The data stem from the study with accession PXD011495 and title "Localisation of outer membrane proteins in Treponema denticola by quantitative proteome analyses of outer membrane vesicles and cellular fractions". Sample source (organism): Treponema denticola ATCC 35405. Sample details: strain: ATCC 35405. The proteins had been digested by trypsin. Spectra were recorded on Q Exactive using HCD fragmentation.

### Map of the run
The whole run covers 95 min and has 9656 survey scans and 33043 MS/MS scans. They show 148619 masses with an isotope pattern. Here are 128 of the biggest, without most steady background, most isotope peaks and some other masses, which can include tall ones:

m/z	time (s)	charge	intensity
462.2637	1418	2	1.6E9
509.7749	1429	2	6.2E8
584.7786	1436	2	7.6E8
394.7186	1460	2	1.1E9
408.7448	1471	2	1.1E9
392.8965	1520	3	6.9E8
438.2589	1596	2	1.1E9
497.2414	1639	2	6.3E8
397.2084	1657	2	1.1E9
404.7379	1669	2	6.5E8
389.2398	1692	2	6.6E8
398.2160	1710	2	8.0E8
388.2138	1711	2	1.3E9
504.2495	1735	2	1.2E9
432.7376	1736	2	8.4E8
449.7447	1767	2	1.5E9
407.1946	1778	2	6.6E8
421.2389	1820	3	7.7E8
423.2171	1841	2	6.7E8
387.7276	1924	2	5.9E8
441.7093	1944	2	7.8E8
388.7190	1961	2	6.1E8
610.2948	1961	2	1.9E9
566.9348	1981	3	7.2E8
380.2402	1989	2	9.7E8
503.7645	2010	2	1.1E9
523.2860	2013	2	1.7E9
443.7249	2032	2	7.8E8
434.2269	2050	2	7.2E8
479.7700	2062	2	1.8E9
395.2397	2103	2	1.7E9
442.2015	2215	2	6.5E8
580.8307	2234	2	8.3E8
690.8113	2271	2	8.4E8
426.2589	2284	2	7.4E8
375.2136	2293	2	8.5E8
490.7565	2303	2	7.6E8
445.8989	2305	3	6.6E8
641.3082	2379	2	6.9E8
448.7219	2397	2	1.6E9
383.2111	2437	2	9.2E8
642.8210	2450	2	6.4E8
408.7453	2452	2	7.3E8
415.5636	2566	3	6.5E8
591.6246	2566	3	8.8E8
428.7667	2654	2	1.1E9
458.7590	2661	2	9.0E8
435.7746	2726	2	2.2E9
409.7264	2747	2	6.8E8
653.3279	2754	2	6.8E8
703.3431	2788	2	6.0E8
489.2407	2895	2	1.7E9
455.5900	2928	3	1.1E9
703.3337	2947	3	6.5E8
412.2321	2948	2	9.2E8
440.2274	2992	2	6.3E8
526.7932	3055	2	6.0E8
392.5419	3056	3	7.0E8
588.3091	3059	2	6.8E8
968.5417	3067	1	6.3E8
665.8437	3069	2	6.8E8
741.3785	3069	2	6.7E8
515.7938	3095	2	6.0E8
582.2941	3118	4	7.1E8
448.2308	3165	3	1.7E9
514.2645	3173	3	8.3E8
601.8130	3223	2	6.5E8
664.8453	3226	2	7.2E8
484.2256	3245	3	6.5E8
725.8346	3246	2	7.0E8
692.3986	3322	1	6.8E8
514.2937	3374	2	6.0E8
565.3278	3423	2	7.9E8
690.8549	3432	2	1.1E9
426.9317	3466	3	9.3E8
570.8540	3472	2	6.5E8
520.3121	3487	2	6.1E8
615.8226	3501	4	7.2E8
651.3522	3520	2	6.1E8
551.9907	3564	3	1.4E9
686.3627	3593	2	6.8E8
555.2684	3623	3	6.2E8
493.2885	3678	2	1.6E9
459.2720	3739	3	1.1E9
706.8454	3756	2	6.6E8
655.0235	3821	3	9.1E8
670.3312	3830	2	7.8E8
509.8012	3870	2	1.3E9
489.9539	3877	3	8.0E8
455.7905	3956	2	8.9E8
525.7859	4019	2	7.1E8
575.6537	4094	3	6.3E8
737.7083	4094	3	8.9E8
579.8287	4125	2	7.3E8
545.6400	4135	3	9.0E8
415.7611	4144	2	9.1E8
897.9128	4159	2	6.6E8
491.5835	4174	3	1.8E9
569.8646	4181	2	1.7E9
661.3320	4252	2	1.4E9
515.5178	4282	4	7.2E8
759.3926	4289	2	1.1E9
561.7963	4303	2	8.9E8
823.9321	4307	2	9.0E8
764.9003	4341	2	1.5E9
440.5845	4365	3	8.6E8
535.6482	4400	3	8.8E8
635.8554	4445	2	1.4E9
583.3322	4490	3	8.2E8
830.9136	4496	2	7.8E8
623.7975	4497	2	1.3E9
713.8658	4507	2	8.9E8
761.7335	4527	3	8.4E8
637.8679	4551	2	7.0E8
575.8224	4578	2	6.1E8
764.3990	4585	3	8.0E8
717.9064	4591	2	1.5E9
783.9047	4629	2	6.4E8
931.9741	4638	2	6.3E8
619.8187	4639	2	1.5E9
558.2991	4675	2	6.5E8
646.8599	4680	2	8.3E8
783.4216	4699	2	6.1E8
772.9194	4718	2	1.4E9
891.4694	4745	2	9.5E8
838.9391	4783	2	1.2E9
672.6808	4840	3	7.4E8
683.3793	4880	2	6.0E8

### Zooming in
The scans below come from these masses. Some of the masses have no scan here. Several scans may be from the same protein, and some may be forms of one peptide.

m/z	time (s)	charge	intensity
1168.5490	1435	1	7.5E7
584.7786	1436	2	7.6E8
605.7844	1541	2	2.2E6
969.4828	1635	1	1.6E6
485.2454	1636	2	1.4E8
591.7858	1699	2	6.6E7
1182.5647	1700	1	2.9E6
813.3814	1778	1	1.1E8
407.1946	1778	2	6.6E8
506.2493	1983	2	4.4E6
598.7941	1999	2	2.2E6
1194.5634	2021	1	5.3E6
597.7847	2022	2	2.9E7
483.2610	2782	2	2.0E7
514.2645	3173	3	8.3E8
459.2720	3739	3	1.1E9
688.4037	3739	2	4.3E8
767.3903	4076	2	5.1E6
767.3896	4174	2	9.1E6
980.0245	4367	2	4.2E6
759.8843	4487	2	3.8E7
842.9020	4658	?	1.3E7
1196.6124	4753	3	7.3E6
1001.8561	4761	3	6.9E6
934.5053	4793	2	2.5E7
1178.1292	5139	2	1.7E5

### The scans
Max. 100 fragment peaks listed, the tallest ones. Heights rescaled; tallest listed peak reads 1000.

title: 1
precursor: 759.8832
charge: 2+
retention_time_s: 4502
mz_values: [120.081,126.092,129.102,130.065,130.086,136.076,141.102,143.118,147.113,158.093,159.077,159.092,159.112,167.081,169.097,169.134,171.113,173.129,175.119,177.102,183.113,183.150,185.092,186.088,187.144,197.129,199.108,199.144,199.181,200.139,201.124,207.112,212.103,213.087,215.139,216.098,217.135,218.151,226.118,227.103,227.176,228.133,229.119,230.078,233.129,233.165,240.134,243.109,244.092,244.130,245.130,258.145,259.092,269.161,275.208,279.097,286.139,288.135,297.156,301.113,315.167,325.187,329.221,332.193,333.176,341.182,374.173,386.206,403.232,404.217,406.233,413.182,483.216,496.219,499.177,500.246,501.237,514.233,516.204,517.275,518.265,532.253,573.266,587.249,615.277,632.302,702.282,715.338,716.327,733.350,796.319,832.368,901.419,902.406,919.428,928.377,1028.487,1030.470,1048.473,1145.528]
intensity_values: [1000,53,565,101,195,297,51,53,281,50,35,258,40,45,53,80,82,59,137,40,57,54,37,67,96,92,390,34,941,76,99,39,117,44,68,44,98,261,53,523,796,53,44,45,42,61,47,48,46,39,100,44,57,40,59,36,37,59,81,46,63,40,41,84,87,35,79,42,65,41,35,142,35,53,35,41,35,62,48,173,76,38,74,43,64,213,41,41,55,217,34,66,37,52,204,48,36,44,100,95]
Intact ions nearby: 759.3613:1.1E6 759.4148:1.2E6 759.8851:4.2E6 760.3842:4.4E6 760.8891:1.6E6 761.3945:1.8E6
Suggested sequence: ILFPEWTN(+0.98)NANAK (85%); or ILFPEWTNN(+0.98)ANAK (10%)
Source protein: Flagellar filament outer layer protein (flaA, Q73M00)
Peak annotations for the first candidate: 147.113 is y1 | 218.151 is y2 | 332.193 is y3 | 403.232 is y4 | 517.275 is y5 | 632.302 is y6 | 733.350 is y7 | 919.428 is y8 | 1048.473 is y9 | 1145.528 is y10 | 573.266 is y10++ | 227.176 is b2 | 129.102 is y1-H2O | 130.086 is y1-NH3 | 200.139 is y2-H2O | 201.124 is y2-NH3 | 315.167 is y3-NH3 | 386.206 is y4-NH3 | 500.246 is y5-NH3 | 615.277 is y6-NH3 | 715.338 is y7-H2O | 716.327 is y7-NH3 | 901.419 is y8-H2O | 902.406 is y8-NH3 | 1030.470 is y9-H2O | 199.181 is a2 | 158.093 is internal NA-CO | 186.088 is internal NA | 199.108 is internal PE-CO | 217.135 is internal FP-CO | 227.103 is internal PE | 230.078 is internal N(+0.98)N | 245.130 is internal FP | 288.135 is internal WT | 301.113 is internal N(+0.98)NA | 374.173 is internal FPE | 413.182 is internal PEW | 514.233 is internal PEWT | 120.081 is imm(F) | 159.092 is imm(W)

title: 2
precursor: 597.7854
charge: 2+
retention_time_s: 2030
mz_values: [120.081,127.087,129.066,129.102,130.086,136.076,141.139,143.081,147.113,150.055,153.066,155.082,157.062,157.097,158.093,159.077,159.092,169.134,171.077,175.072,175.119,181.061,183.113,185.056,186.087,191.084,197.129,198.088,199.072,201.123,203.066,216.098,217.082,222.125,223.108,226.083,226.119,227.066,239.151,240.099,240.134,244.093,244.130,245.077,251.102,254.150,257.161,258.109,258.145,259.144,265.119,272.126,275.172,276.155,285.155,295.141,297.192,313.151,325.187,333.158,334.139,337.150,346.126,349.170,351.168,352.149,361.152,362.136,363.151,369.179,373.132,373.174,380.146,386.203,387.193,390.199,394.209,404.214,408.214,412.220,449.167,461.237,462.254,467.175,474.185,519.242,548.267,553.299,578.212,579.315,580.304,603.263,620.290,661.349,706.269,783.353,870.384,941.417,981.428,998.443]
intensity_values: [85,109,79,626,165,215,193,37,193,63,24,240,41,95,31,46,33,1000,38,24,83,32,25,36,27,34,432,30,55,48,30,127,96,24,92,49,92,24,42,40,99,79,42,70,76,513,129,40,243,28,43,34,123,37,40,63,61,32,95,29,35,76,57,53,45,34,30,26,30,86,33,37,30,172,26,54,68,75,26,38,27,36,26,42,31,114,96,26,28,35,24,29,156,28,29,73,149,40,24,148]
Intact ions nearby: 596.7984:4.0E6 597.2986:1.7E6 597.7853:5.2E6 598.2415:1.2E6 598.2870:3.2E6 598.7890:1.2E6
Suggested sequence: (+26.02)-VAGASYTDEQK (90%)
Source protein: Flagellar filament outer layer protein (flaA, Q73M00)
Peak annotations: 147.113 is y1 | 275.172 is y2 | 404.214 is y3 | 519.242 is y4 | 620.290 is y5 | 783.353 is y6 | 870.384 is y7 | 941.417 is y8 | 998.443 is y9 | 197.129 is b2 | 254.150 is b3 | 325.187 is b4 | 412.220 is b5 | 129.102 is y1-H2O | 130.086 is y1-NH3 | 257.161 is y2-H2O | 258.145 is y2-NH3 | 386.203 is y3-H2O | 603.263 is y5-NH3 | 394.209 is b5-H2O | 169.134 is a2 | 297.192 is a4 | 129.066 is internal AG | 159.077 is internal AS | 198.088 is internal GAS-H2O | 199.072 is internal TD-H2O | 216.098 is internal GAS | 217.082 is internal TD | 223.108 is internal SY-CO | 227.066 is internal DE-H2O | 240.099 is internal EQ-H2O | 245.077 is internal DE | 251.102 is internal SY | 258.109 is internal EQ | 265.119 is internal YT | 334.139 is internal SYT-H2O | 346.126 is internal TDE | 352.149 is internal SYT | 362.136 is internal YTD-H2O | 380.146 is internal YTD | 467.175 is internal SYTD | 474.185 is internal TDEQ | 136.076 is imm(Y)

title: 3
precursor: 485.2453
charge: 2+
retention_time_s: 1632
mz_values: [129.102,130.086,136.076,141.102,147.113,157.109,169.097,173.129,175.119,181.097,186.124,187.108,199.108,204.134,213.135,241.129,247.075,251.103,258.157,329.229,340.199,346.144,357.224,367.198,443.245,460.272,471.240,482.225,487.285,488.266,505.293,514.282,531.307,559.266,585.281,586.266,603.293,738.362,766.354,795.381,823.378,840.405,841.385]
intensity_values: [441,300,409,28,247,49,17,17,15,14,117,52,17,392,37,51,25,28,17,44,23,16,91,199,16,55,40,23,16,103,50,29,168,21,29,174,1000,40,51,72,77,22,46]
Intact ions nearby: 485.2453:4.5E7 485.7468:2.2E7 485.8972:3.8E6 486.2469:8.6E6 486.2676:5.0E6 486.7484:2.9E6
Suggested sequence: RTVMDYGK (99%)
Source protein: Flagellar filament outer layer protein (flaA, Q73M00)
Peak annotations: 147.113 is y1 | 204.134 is y2 | 367.198 is y3 | 482.225 is y4 | 258.157 is b2 | 357.224 is b3 | 488.266 is b4 | 603.293 is b5 | 766.354 is b6 | 823.378 is b7 | 129.102 is y1-H2O | 130.086 is y1-NH3 | 186.124 is y2-H2O | 187.108 is y2-NH3 | 241.129 is b2-NH3 | 340.199 is b3-NH3 | 471.240 is b4-NH3 | 585.281 is b5-H2O | 586.266 is b5-NH3 | 329.229 is a3 | 460.272 is a4 | 738.362 is a6 | 795.381 is a7 | 247.075 is internal MD | 346.144 is internal VMD | 136.076 is imm(Y)

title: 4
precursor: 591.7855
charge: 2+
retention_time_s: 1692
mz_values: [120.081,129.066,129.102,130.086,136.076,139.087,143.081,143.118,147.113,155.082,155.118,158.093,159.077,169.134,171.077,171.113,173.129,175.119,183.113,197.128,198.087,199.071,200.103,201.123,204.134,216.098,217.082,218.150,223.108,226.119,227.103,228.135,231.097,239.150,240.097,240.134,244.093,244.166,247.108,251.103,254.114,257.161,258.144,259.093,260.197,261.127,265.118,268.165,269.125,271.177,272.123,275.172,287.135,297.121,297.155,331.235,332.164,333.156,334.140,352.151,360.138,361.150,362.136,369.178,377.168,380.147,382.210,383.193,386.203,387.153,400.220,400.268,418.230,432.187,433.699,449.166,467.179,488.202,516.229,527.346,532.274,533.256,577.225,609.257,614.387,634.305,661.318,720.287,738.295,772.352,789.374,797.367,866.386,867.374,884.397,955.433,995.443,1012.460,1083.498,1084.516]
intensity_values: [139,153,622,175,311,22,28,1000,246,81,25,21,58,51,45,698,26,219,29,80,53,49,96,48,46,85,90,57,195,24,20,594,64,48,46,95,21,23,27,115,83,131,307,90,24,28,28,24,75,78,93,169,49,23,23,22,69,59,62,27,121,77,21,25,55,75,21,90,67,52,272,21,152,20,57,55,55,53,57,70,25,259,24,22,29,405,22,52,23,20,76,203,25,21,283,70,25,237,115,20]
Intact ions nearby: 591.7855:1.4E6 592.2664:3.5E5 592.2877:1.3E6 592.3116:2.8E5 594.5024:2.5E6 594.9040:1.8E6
Suggested sequence: VAGASYTDE(+14.02)QK (90%)
Source protein: Flagellar filament outer layer protein (flaA, Q73M00)
Peak annotations: 147.113 is y1 | 275.172 is y2 | 418.230 is y3 | 533.256 is y4 | 634.305 is y5 | 797.367 is y6 | 884.397 is y7 | 955.433 is y8 | 1012.460 is y9 | 1083.498 is y10 | 171.113 is b2 | 228.135 is b3 | 386.203 is b5 | 129.102 is y1-H2O | 130.086 is y1-NH3 | 257.161 is y2-H2O | 258.144 is y2-NH3 | 400.220 is y3-H2O | 516.229 is y4-NH3 | 866.386 is y7-H2O | 867.374 is y7-NH3 | 433.699 is y7-H2O++ | 143.118 is a2 | 129.066 is internal AG | 159.077 is internal AS | 198.087 is internal GAS-H2O | 199.071 is internal TD-H2O | 200.103 is internal AGA | 216.098 is internal GAS | 217.082 is internal TD | 223.108 is internal SY-CO | 231.097 is internal DE(+14.02)-CO | 247.108 is internal YT-H2O | 251.103 is internal SY | 254.114 is internal E(+14.02)Q-H2O | 259.093 is internal DE(+14.02) | 265.118 is internal YT | 272.123 is internal E(+14.02)Q | 287.135 is internal AGAS | 334.140 is internal SYT-H2O | 352.151 is internal SYT | 360.138 is internal TDE(+14.02) | 362.136 is internal YTD-H2O | 380.147 is internal YTD | 387.153 is internal DE(+14.02)Q | 467.179 is internal SYTD | 488.202 is internal TDE(+14.02)Q | 136.076 is imm(Y)

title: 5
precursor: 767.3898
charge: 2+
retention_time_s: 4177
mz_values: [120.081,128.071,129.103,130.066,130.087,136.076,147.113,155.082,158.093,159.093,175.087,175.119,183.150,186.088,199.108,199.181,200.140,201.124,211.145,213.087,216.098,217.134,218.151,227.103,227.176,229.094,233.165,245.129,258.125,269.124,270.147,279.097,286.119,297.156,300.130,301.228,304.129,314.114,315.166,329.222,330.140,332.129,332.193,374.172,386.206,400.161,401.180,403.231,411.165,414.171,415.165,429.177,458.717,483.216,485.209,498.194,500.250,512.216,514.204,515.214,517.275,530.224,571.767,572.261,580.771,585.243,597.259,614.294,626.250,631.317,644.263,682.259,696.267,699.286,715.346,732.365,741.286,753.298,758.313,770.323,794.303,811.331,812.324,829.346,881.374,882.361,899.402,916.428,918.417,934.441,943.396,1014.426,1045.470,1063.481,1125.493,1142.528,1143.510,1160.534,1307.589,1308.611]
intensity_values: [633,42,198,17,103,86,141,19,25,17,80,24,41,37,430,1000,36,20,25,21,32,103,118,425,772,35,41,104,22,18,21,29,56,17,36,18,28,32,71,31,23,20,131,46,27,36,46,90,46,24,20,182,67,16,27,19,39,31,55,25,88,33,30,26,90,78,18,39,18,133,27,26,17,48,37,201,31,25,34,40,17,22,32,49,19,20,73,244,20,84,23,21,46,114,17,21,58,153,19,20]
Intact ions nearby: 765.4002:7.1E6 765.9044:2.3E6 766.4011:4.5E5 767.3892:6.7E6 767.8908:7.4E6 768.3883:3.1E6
Against scan 1, this peptide measures about 15.01 Da heavier. Shared peaks include scan 1's b2, y1, y2, y3, y4 and y5. Shifted by that mass, divided by the ion's charge: scan 1's y8 to 934.441, y9 to 1063.481, y10 to 1160.534, y10++ to 580.771.
Suggested sequence: ILFPEW(+15.99)TNNANAK (90%)
Source protein: Flagellar filament outer layer protein (flaA, Q73M00)
Peak annotations: 147.113 is y1 | 218.151 is y2 | 332.193 is y3 | 403.231 is y4 | 517.275 is y5 | 631.317 is y6 | 732.365 is y7 | 934.441 is y8 | 1063.481 is y9 | 1160.534 is y10 | 580.771 is y10++ | 227.176 is b2 | 129.103 is y1-H2O | 130.087 is y1-NH3 | 200.140 is y2-H2O | 201.124 is y2-NH3 | 315.166 is y3-NH3 | 386.206 is y4-NH3 | 500.250 is y5-NH3 | 614.294 is y6-NH3 | 916.428 is y8-H2O | 458.717 is y8-H2O++ | 1045.470 is y9-H2O | 1142.528 is y10-H2O | 1143.510 is y10-NH3 | 571.767 is y10-H2O++ | 572.261 is y10-NH3++ | 199.181 is a2 | 158.093 is internal NA-CO | 186.088 is internal NA | 199.108 is internal PE-CO | 216.098 is internal TN | 217.134 is internal FP-CO | 227.103 is internal PE | 229.094 is internal NN | 245.129 is internal FP | 286.119 is internal W(+15.99)T-H2O | 300.130 is internal NNA | 304.129 is internal W(+15.99)T | 330.140 is internal TNN | 374.172 is internal FPE | 401.180 is internal TNNA | 411.165 is internal PEW(+15.99)-H2O | 414.171 is internal NNAN | 429.177 is internal PEW(+15.99) | 530.224 is internal PEW(+15.99)T | 758.313 is internal PEW(+15.99)TNN | 120.081 is imm(F) | 159.093 is imm(W)

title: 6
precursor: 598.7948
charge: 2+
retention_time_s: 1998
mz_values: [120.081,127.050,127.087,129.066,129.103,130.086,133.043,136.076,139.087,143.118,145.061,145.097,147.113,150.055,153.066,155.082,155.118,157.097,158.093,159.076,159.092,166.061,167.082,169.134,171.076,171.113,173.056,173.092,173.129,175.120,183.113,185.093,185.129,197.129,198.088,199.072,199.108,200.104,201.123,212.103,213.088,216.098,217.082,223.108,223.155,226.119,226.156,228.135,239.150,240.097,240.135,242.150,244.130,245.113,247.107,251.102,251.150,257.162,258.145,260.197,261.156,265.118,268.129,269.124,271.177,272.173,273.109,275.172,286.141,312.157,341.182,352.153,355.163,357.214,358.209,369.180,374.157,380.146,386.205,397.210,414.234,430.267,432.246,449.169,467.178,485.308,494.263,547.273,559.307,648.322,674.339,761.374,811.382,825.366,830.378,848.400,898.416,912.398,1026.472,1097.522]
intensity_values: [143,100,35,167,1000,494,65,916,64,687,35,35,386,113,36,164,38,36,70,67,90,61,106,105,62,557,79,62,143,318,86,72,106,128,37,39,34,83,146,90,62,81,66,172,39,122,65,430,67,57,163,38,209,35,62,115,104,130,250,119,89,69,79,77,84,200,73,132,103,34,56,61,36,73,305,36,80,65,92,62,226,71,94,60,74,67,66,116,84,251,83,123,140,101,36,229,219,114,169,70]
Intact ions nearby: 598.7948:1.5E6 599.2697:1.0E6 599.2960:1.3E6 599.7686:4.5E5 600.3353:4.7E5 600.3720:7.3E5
Suggested sequence: unknown

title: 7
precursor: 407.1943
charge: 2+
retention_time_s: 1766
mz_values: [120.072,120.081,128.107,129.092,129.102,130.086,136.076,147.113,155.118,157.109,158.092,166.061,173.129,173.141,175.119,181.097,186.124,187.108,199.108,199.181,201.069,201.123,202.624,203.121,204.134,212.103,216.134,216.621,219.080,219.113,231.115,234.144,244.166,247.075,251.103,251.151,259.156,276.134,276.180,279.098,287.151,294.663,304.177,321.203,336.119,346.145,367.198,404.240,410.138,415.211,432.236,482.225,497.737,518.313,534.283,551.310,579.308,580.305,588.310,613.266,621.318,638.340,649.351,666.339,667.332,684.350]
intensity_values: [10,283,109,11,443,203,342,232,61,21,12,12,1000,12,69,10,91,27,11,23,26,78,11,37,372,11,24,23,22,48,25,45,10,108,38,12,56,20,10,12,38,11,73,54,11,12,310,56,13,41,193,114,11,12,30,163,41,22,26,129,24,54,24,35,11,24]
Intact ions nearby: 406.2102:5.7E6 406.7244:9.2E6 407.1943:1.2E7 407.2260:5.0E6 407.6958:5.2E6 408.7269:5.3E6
Relative to scan 3, the neutral mass is about 156.10 Da lighter. The peaks in common include that scan's y1, y2, y3 and y4. Shifted by that mass: scan 3's b3 to 201.123 (b2 here).
Suggested sequence: TVMDYGK (95%)
Source protein: Flagellar filament outer layer protein (flaA, Q73M00)
Peak annotations: 147.113 is y1 | 204.134 is y2 | 367.198 is y3 | 482.225 is y4 | 613.266 is y5 | 201.123 is b2 | 129.102 is y1-H2O | 130.086 is y1-NH3 | 186.124 is y2-H2O | 187.108 is y2-NH3 | 173.129 is a2 | 203.121 is internal VM-CO | 219.080 is internal MD-CO | 231.115 is internal VM | 247.075 is internal MD | 251.103 is internal DY-CO | 279.098 is internal DY | 336.119 is internal DYG | 346.145 is internal VMD | 410.138 is internal MDY | 136.076 is imm(Y)

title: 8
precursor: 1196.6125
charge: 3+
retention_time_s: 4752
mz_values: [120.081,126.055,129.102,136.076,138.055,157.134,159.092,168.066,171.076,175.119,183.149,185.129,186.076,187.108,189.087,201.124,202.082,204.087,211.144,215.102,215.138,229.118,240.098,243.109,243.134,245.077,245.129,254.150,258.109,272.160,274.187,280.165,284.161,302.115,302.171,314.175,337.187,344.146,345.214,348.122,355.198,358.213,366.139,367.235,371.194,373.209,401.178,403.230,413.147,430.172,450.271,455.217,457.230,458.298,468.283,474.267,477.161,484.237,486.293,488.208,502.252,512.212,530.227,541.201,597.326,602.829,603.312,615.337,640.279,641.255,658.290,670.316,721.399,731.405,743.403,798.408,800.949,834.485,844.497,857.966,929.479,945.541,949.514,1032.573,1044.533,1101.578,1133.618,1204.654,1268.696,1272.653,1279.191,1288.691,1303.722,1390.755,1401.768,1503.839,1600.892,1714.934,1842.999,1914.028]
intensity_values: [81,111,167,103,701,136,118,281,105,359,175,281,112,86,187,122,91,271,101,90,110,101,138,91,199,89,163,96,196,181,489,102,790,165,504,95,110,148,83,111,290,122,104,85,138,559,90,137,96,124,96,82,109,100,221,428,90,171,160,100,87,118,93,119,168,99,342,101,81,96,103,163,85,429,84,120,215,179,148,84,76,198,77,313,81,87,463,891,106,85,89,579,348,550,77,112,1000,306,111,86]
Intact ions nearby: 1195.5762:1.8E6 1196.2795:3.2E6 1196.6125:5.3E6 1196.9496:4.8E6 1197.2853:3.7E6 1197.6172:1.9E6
Suggested sequence: TSLALEQWDVELNSSAQNPLSVATSTIKEAEVR selected as M+1 (85%); or TSLALEQWDVELN(+0.98)SSAQNPLSVATSTIKEAEVR (15%)
Source protein: Flagellar filament outer layer protein (flaA, Q73M00)
Peak annotations for the first candidate: 175.119 is y1 | 274.187 is y2 | 403.230 is y3 | 474.267 is y4 | 603.312 is y5 | 731.405 is y6 | 844.497 is y7 | 945.541 is y8 | 1032.573 is y9 | 1133.618 is y10 | 1204.654 is y11 | 602.829 is y11++ | 1303.722 is y12 | 1390.755 is y13 | 1503.839 is y14 | 1600.892 is y15 | 800.949 is y15++ | 1714.934 is y16 | 857.966 is y16++ | 1842.999 is y17 | 1914.028 is y18 | 1101.578 is y21++ | 189.087 is b2 | 302.171 is b3 | 373.209 is b4 | 486.293 is b5 | 615.337 is b6 | 929.479 is b8 | 171.076 is b2-H2O | 284.161 is b3-H2O | 355.198 is b4-H2O | 468.283 is b5-H2O | 597.326 is b6-H2O | 345.214 is a4 | 458.298 is a5 | 157.134 is internal LA-CO | 183.149 is internal PL-CO | 185.129 is internal LA | 187.108 is internal SV | 201.124 is internal SL | 202.082 is internal NS | 211.144 is internal PL | 215.102 is internal DV | 215.138 is internal TI | 229.118 is internal VE | 240.098 is internal EQ-H2O | 243.109 is internal QN | 243.134 is internal LE | 254.150 is internal SLA-H2O | 258.109 is internal EQ | 272.160 is internal SLA | 302.115 is internal WD | 344.146 is internal DVE | 371.194 is internal LEQ | 401.178 is internal SAQN | 430.172 is internal QWD | 457.230 is internal DVEL | 530.227 is internal WDVE | 159.092 is imm(W)

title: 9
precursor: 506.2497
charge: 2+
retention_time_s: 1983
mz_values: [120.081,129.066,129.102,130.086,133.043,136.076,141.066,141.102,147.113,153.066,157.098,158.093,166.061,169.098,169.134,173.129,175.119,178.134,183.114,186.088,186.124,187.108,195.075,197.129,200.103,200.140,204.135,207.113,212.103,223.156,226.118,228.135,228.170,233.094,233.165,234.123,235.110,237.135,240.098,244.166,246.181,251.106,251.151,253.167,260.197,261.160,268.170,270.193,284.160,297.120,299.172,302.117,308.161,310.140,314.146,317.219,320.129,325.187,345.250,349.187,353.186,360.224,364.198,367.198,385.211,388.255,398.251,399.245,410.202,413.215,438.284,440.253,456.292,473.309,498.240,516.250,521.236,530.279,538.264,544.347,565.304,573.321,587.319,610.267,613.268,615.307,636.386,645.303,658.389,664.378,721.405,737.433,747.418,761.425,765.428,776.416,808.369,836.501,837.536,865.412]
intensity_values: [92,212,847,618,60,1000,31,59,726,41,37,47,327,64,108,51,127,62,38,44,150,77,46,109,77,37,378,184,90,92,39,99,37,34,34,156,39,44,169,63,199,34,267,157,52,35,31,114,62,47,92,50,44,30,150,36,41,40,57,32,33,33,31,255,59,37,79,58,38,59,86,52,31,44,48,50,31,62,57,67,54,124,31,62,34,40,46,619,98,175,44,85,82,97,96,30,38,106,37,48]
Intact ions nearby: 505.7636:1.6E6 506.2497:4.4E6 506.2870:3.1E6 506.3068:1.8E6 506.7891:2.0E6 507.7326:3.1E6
Compared with scan 3, this peptide measures about 42.01 Da heavier. The peaks in common include that scan's y1, y2 and y3. Moved by the same mass: scan 3's b4 to 530.279, b5 to 645.303, b6 to 808.369.
Suggested sequence: (+42.01)-RTVMDYGK (85%); or another sequence or form (15%)
Source protein: Flagellar filament outer layer protein (flaA, Q73M00)
Peak annotations: 147.113 is y1 | 204.135 is y2 | 367.198 is y3 | 613.268 is y5 | 530.279 is b4 | 645.303 is b5 | 808.369 is b6 | 129.102 is y1-H2O | 130.086 is y1-NH3 | 186.124 is y2-H2O | 187.108 is y2-NH3 | 349.187 is y3-H2O | 314.146 is b5-H2O++ | 136.076 is imm(Y)

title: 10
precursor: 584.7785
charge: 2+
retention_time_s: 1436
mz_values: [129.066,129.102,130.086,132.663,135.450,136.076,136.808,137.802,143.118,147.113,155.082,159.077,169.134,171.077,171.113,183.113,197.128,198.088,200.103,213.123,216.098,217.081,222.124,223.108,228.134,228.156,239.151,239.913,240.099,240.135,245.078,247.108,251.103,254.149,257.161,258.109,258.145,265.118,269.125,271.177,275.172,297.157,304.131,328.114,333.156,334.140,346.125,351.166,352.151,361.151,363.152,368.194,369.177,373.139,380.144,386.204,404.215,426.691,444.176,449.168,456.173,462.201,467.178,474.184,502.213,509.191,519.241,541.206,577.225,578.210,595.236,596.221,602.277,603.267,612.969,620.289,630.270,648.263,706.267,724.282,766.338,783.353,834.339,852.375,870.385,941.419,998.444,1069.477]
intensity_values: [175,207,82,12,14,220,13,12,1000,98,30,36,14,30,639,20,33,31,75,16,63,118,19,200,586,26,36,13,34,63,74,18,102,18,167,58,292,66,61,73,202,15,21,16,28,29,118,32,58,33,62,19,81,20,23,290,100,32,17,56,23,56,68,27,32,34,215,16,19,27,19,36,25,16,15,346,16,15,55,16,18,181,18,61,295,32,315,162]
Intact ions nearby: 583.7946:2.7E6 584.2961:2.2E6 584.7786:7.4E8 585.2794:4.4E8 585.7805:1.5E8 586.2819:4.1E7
Relative to scan 4, the neutral mass is about 14.01 Da lighter. Shared peaks include scan 4's b2, b3, b5, y1 and y2. Moved by the same mass: that scan's y3 to 404.215, y4 to 519.241, y5 to 620.289, y6 to 783.353, y7 to 870.385.
Suggested sequence: VAGASYTDEQK (99%)
Source protein: Flagellar filament outer layer protein (flaA, Q73M00)
Peak annotations: 147.113 is y1 | 275.172 is y2 | 404.215 is y3 | 519.241 is y4 | 620.289 is y5 | 783.353 is y6 | 870.385 is y7 | 941.419 is y8 | 998.444 is y9 | 1069.477 is y10 | 171.113 is b2 | 228.134 is b3 | 386.204 is b5 | 129.102 is y1-H2O | 130.086 is y1-NH3 | 257.161 is y2-H2O | 258.145 is y2-NH3 | 502.213 is y4-NH3 | 602.277 is y5-H2O | 603.267 is y5-NH3 | 852.375 is y7-H2O | 426.691 is y7-H2O++ | 368.194 is b5-H2O | 143.118 is a2 | 129.066 is internal AG | 159.077 is internal AS | 198.088 is internal GAS-H2O | 200.103 is internal AGA | 216.098 is internal GAS | 217.081 is internal TD | 223.108 is internal SY-CO | 240.099 is internal EQ-H2O | 245.078 is internal DE | 247.108 is internal YT-H2O | 251.103 is internal SY | 258.109 is internal EQ | 265.118 is internal YT | 328.114 is internal TDE-H2O | 334.140 is internal SYT-H2O | 346.125 is internal TDE | 352.151 is internal SYT | 373.139 is internal DEQ | 380.144 is internal YTD | 467.178 is internal SYTD | 474.184 is internal TDEQ | 509.191 is internal YTDE | 136.076 is imm(Y)

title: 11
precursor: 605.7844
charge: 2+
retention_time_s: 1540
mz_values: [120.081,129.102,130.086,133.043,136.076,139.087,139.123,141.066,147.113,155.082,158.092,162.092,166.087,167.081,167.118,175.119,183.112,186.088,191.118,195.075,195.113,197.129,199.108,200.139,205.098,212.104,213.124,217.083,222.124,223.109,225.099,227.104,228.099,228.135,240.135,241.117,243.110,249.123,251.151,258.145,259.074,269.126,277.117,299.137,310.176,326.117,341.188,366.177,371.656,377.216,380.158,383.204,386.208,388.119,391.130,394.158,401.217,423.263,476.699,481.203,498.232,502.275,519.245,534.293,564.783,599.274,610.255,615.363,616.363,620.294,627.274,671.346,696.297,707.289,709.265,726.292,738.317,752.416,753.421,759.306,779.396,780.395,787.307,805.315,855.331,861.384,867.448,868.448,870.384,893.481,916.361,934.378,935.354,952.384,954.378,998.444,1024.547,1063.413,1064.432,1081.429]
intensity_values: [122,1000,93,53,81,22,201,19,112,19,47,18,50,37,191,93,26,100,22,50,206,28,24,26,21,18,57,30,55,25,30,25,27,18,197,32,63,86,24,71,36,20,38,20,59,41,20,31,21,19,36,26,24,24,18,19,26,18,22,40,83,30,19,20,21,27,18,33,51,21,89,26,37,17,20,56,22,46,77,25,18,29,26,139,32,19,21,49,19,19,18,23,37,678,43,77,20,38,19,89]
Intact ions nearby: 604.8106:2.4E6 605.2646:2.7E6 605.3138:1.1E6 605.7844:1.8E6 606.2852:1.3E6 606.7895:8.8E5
Suggested sequence: (+42.01)-VAGASYTDEQK (40%); or another sequence or form (60%)
Source protein: Flagellar filament outer layer protein (flaA, Q73M00), if the peptide is right
Peak annotations: 147.113 is y1 | 519.245 is y4 | 620.294 is y5 | 870.384 is y7 | 998.444 is y9 | 213.124 is b2 | 341.188 is b4 | 1064.432 is b10 | 129.102 is y1-H2O | 130.086 is y1-NH3 | 258.145 is y2-NH3 | 386.208 is y3-H2O | 195.113 is b2-H2O | 136.076 is imm(Y)

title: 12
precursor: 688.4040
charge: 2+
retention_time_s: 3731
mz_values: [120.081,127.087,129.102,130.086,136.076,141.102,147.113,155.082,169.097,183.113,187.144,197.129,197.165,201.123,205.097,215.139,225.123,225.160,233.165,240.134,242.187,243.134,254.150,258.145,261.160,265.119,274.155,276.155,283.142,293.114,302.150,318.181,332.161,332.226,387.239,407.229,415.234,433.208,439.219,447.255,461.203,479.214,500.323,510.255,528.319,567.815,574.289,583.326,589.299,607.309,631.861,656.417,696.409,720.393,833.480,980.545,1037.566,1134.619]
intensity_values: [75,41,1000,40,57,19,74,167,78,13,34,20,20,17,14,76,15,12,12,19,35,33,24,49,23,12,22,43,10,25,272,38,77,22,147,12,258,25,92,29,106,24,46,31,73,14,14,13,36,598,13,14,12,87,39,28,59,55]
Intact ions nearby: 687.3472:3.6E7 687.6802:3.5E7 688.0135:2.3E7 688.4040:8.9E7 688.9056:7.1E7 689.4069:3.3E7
Suggested sequence: IKPGFLIPAYEK (99%)
Source protein: Flagellar filament outer layer protein (flaA, Q73M00)
Peak annotations: 147.113 is y1 | 276.155 is y2 | 439.219 is y3 | 510.255 is y4 | 607.309 is y5 | 720.393 is y6 | 833.480 is y7 | 980.545 is y8 | 1037.566 is y9 | 1134.619 is y10 | 567.815 is y10++ | 631.861 is y11++ | 242.187 is b2 | 656.417 is b6 | 129.102 is y1-H2O | 130.086 is y1-NH3 | 258.145 is y2-H2O | 589.299 is y5-H2O | 225.160 is b2-NH3 | 302.150 is internal PGF | 318.181 is internal GFL | 332.161 is internal PAY | 415.234 is internal PGFL | 461.203 is internal PAYE | 528.319 is internal PGFLI | 120.081 is imm(F) | 136.076 is imm(Y)

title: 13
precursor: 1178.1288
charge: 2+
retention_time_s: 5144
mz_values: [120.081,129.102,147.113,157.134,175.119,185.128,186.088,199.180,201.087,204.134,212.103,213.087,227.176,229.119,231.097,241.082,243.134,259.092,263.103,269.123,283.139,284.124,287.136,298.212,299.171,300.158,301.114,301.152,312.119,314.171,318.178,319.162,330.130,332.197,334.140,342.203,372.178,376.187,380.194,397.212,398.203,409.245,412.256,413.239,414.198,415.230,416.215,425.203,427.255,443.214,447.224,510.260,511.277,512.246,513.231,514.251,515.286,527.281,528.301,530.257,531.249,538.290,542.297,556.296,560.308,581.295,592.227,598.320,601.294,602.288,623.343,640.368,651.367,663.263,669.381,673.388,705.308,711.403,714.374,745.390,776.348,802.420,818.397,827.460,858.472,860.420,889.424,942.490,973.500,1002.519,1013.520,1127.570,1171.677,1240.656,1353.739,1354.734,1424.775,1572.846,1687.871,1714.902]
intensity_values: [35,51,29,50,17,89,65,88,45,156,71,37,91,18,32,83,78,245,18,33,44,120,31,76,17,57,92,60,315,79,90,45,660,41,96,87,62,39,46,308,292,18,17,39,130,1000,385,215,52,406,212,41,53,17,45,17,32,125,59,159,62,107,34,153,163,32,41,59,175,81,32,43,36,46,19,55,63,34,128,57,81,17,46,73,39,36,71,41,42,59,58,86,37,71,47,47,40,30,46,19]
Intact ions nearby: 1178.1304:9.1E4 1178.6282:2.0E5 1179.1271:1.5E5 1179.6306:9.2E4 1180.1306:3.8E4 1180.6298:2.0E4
Suggested sequence: EEAIIIDFALLNADIIADPNGK (99%)
Source protein: Flagellar filament outer layer protein (flaA, Q73M00)
Peak annotations: 147.113 is y1 | 204.134 is y2 | 318.178 is y3 | 415.230 is y4 | 530.257 is y5 | 601.294 is y6 | 714.374 is y7 | 827.460 is y8 | 942.490 is y9 | 1013.520 is y10 | 1127.570 is y11 | 1240.656 is y12 | 1353.739 is y13 | 1424.775 is y14 | 259.092 is b2 | 330.130 is b3 | 443.214 is b4 | 556.296 is b5 | 669.381 is b6 | 1002.519 is b9 | 129.102 is y1-H2O | 301.152 is y3-NH3 | 398.203 is y4-NH3 | 512.246 is y5-H2O | 513.231 is y5-NH3 | 241.082 is b2-H2O | 312.119 is b3-H2O | 425.203 is b4-H2O | 538.290 is b5-H2O | 651.367 is b6-H2O | 231.097 is a2 | 528.301 is a5 | 157.134 is internal AI-CO | 185.128 is internal AI | 186.088 is internal NA | 199.180 is internal II-CO | 201.087 is internal EA | 212.103 is internal PN | 213.087 is internal DP | 227.176 is internal II | 229.119 is internal ID | 263.103 is internal DF | 269.123 is internal PNG | 284.124 is internal ADP | 298.212 is internal AII | 299.171 is internal LNA | 300.158 is internal ADI | 301.114 is internal NAD | 314.171 is internal EAI | 332.197 is internal FAL | 334.140 is internal DFA | 342.203 is internal IID | 376.187 is internal IDF | 412.256 is internal ALLN | 413.239 is internal ADII | 414.198 is internal LNAD | 427.255 is internal EAII | 447.224 is internal IDFA | 120.081 is imm(F) | 1354.734 is y13 iso1

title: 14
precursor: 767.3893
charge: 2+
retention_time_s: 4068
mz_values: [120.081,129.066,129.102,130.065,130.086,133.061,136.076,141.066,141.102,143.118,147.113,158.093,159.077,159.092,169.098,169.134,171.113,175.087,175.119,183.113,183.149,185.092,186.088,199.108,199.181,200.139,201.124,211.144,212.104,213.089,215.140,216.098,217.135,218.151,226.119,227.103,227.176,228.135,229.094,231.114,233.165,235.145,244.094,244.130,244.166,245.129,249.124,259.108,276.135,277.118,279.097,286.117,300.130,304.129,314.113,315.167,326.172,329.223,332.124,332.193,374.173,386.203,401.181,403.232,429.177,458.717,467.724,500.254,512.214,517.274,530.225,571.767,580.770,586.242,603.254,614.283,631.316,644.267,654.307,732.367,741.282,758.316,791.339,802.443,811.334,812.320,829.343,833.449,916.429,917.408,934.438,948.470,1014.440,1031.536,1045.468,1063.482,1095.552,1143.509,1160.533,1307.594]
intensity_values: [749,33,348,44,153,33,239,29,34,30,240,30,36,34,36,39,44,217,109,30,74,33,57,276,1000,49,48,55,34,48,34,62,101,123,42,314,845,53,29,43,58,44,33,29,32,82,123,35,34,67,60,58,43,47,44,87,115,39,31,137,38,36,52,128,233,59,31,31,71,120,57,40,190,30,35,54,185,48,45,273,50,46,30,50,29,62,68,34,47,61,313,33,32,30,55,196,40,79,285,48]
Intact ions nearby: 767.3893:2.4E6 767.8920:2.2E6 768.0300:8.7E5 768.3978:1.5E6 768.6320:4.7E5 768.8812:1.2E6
The same precursor as scan 5, but 2 min earlier. Shared peaks include scan 5's y4, y5, y6, y7, y8, y9, y10 and y10++.
Suggested sequence: ILFPEW(+15.99)TNNANAK (90%)
Source protein: Flagellar filament outer layer protein (flaA, Q73M00)
Peak annotations: 147.113 is y1 | 218.151 is y2 | 332.193 is y3 | 403.232 is y4 | 517.274 is y5 | 631.316 is y6 | 732.367 is y7 | 934.438 is y8 | 467.724 is y8++ | 1063.482 is y9 | 1160.533 is y10 | 580.770 is y10++ | 1307.594 is y11 | 654.307 is y11++ | 227.176 is b2 | 129.102 is y1-H2O | 130.086 is y1-NH3 | 200.139 is y2-H2O | 201.124 is y2-NH3 | 315.167 is y3-NH3 | 386.203 is y4-NH3 | 916.429 is y8-H2O | 917.408 is y8-NH3 | 458.717 is y8-H2O++ | 1045.468 is y9-H2O | 1143.509 is y10-NH3 | 571.767 is y10-H2O++ | 199.181 is a2 | 158.093 is internal NA-CO | 186.088 is internal NA | 199.108 is internal PE-CO | 216.098 is internal TN | 217.135 is internal FP-CO | 227.103 is internal PE | 229.094 is internal NN | 245.129 is internal FP | 276.135 is internal W(+15.99)T-CO | 286.117 is internal W(+15.99)T-H2O | 300.130 is internal NNA | 304.129 is internal W(+15.99)T | 314.113 is internal EW(+15.99)-H2O | 332.124 is internal EW(+15.99) | 374.173 is internal FPE | 401.181 is internal TNNA | 429.177 is internal PEW(+15.99) | 530.225 is internal PEW(+15.99)T | 644.267 is internal PEW(+15.99)TN | 758.316 is internal PEW(+15.99)TNN | 120.081 is imm(F) | 159.092 is imm(W)

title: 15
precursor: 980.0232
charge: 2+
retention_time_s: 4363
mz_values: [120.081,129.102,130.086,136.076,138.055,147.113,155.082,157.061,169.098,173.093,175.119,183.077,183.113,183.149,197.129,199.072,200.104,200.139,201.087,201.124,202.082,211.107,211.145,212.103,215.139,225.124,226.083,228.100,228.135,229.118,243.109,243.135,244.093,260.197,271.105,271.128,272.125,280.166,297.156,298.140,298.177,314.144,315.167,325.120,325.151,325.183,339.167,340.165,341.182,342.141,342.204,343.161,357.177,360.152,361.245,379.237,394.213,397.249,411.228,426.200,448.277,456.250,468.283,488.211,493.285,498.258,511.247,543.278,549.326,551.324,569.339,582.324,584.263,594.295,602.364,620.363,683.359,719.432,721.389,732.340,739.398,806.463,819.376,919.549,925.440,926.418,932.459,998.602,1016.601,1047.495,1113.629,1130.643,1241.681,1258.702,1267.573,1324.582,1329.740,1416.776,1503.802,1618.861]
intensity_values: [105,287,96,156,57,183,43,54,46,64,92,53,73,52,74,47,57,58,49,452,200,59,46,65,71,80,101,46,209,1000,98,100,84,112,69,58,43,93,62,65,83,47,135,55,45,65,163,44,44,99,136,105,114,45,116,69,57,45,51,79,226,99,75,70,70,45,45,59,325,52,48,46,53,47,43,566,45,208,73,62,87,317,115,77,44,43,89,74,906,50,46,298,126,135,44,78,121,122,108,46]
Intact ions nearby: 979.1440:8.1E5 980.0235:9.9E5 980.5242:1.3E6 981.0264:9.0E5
Suggested sequence: VELNSSAQNPLSVATSTIK (99%)
Source protein: Flagellar filament outer layer protein (flaA, Q73M00)
Peak annotations: 147.113 is y1 | 260.197 is y2 | 361.245 is y3 | 448.277 is y4 | 549.326 is y5 | 620.363 is y6 | 719.432 is y7 | 806.463 is y8 | 919.549 is y9 | 1016.601 is y10 | 1130.643 is y11 | 1258.702 is y12 | 1329.740 is y13 | 1416.776 is y14 | 1503.802 is y15 | 229.118 is b2 | 342.204 is b3 | 456.250 is b4 | 543.278 is b5 | 129.102 is y1-H2O | 130.086 is y1-NH3 | 1241.681 is y12-NH3 | 211.107 is b2-H2O | 925.440 is b9-H2O | 926.418 is b9-NH3 | 201.124 is a2 | 155.082 is internal AT-H2O | 173.093 is internal AT | 183.149 is internal PL-CO | 197.129 is internal TI-H2O | 200.104 is internal AQ | 200.139 is internal LN-CO | 202.082 is internal NS | 211.145 is internal PL | 212.103 is internal NP | 215.139 is internal TI | 225.124 is internal EL-H2O | 228.135 is internal LN | 243.109 is internal QN | 243.135 is internal EL | 280.166 is internal PLS-H2O | 297.156 is internal LNS-H2O | 298.177 is internal PLS | 314.144 is internal AQN | 315.167 is internal LNS | 339.167 is internal ELN-H2O | 340.165 is internal QNP | 357.177 is internal ELN | 360.152 is internal NSSA | 468.283 is internal PLSVA

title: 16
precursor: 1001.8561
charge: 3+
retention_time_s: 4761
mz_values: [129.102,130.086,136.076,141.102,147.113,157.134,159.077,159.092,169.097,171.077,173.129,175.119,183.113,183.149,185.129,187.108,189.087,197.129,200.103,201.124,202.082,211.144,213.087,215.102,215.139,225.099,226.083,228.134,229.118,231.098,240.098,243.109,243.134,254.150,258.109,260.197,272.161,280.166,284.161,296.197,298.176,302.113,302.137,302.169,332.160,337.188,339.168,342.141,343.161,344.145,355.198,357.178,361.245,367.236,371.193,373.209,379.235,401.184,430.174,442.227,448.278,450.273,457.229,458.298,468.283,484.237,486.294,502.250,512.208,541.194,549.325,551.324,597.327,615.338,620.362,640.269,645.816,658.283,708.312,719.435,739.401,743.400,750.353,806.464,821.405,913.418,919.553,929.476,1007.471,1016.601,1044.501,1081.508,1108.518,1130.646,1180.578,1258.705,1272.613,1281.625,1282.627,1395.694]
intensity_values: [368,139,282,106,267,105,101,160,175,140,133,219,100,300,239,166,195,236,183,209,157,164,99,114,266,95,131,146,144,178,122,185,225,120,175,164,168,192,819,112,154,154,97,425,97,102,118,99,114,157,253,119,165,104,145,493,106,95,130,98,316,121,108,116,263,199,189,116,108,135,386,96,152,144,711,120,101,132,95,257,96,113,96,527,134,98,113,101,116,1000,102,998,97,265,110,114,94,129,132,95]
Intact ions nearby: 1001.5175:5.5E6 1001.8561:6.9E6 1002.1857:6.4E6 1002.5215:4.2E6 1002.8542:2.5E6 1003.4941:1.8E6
Suggested sequence: TSLALEQWDVELNSSAQNPLSVATSTIK selected as M+1 (95%)
Source protein: Flagellar filament outer layer protein (flaA, Q73M00)
Peak annotations: 147.113 is y1 | 260.197 is y2 | 361.245 is y3 | 448.278 is y4 | 549.325 is y5 | 620.362 is y6 | 719.435 is y7 | 806.464 is y8 | 919.553 is y9 | 1016.601 is y10 | 1130.646 is y11 | 1258.705 is y12 | 189.087 is b2 | 302.169 is b3 | 373.209 is b4 | 486.294 is b5 | 615.338 is b6 | 743.400 is b7 | 929.476 is b8 | 1044.501 is b9 | 1272.613 is b11 | 129.102 is y1-H2O | 130.086 is y1-NH3 | 171.077 is b2-H2O | 284.161 is b3-H2O | 355.198 is b4-H2O | 468.283 is b5-H2O | 597.327 is b6-H2O | 458.298 is a5 | 157.134 is internal LA-CO | 159.077 is internal SA | 169.097 is internal SV-H2O | 173.129 is internal SL-CO | 183.113 is internal SL-H2O | 183.149 is internal PL-CO | 185.129 is internal LA | 187.108 is internal SV | 197.129 is internal TI-H2O | 200.103 is internal AQ | 201.124 is internal SL | 202.082 is internal NS | 211.144 is internal PL | 215.102 is internal DV | 215.139 is internal TI | 228.134 is internal LN | 229.118 is internal VE | 240.098 is internal EQ-H2O | 243.109 is internal QN | 243.134 is internal LE | 254.150 is internal SLA-H2O | 258.109 is internal EQ | 272.161 is internal SLA | 280.166 is internal PLS-H2O | 298.176 is internal PLS | 302.113 is internal WD | 339.168 is internal ELN-H2O | 344.145 is internal DVE | 357.178 is internal ELN | 371.193 is internal LEQ | 401.184 is internal WDV | 430.174 is internal QWD | 442.227 is internal ALEQ | 457.229 is internal DVEL | 159.092 is imm(W)

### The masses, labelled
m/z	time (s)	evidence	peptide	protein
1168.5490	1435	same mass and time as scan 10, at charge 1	VAGASYTDEQK	flaA
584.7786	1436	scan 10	VAGASYTDEQK	flaA
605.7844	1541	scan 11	(+42.01)-VAGASYTDEQK (only a guess)	flaA, if the peptide is right
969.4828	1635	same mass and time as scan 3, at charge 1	RTVMDYGK	flaA
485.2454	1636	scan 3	RTVMDYGK	flaA
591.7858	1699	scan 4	VAGASYTDE(+14.02)QK	flaA
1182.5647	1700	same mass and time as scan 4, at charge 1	VAGASYTDE(+14.02)QK	flaA
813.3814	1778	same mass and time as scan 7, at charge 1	TVMDYGK	flaA
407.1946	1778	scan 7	TVMDYGK	flaA
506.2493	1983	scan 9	(+42.01)-RTVMDYGK	flaA
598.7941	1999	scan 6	unknown	-
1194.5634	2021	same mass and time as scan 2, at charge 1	(+26.02)-VAGASYTDEQK	flaA
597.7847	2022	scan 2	(+26.02)-VAGASYTDEQK	flaA
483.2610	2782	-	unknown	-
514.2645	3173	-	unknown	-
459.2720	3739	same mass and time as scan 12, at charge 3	IKPGFLIPAYEK	flaA
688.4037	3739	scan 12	IKPGFLIPAYEK	flaA
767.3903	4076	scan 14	ILFPEW(+15.99)TNNANAK	flaA
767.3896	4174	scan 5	ILFPEW(+15.99)TNNANAK	flaA
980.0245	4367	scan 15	VELNSSAQNPLSVATSTIK	flaA
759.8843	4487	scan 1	ILFPEWTN(+0.98)NANAK (site uncertain)	flaA
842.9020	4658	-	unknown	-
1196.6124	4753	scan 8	TSLALEQWDVELNSSAQNPLSVATSTIKEAEVR selected as M+1	flaA
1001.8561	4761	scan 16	TSLALEQWDVELNSSAQNPLSVATSTIK selected as M+1	flaA
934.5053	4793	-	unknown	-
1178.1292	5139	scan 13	EEAIIIDFALLNADIIADPNGK	flaA

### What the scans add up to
- Scans 1, 2, 3, 4, 5, 7, 8, 9, 10, 12, 13, 14, 15 and 16: 9 peptides of Flagellar filament outer layer protein (flaA, Q73M00). These scans cover residues 22-43, 49-67, 72-104 and 120-144 of its 349 residues. Scan 11 may belong here too.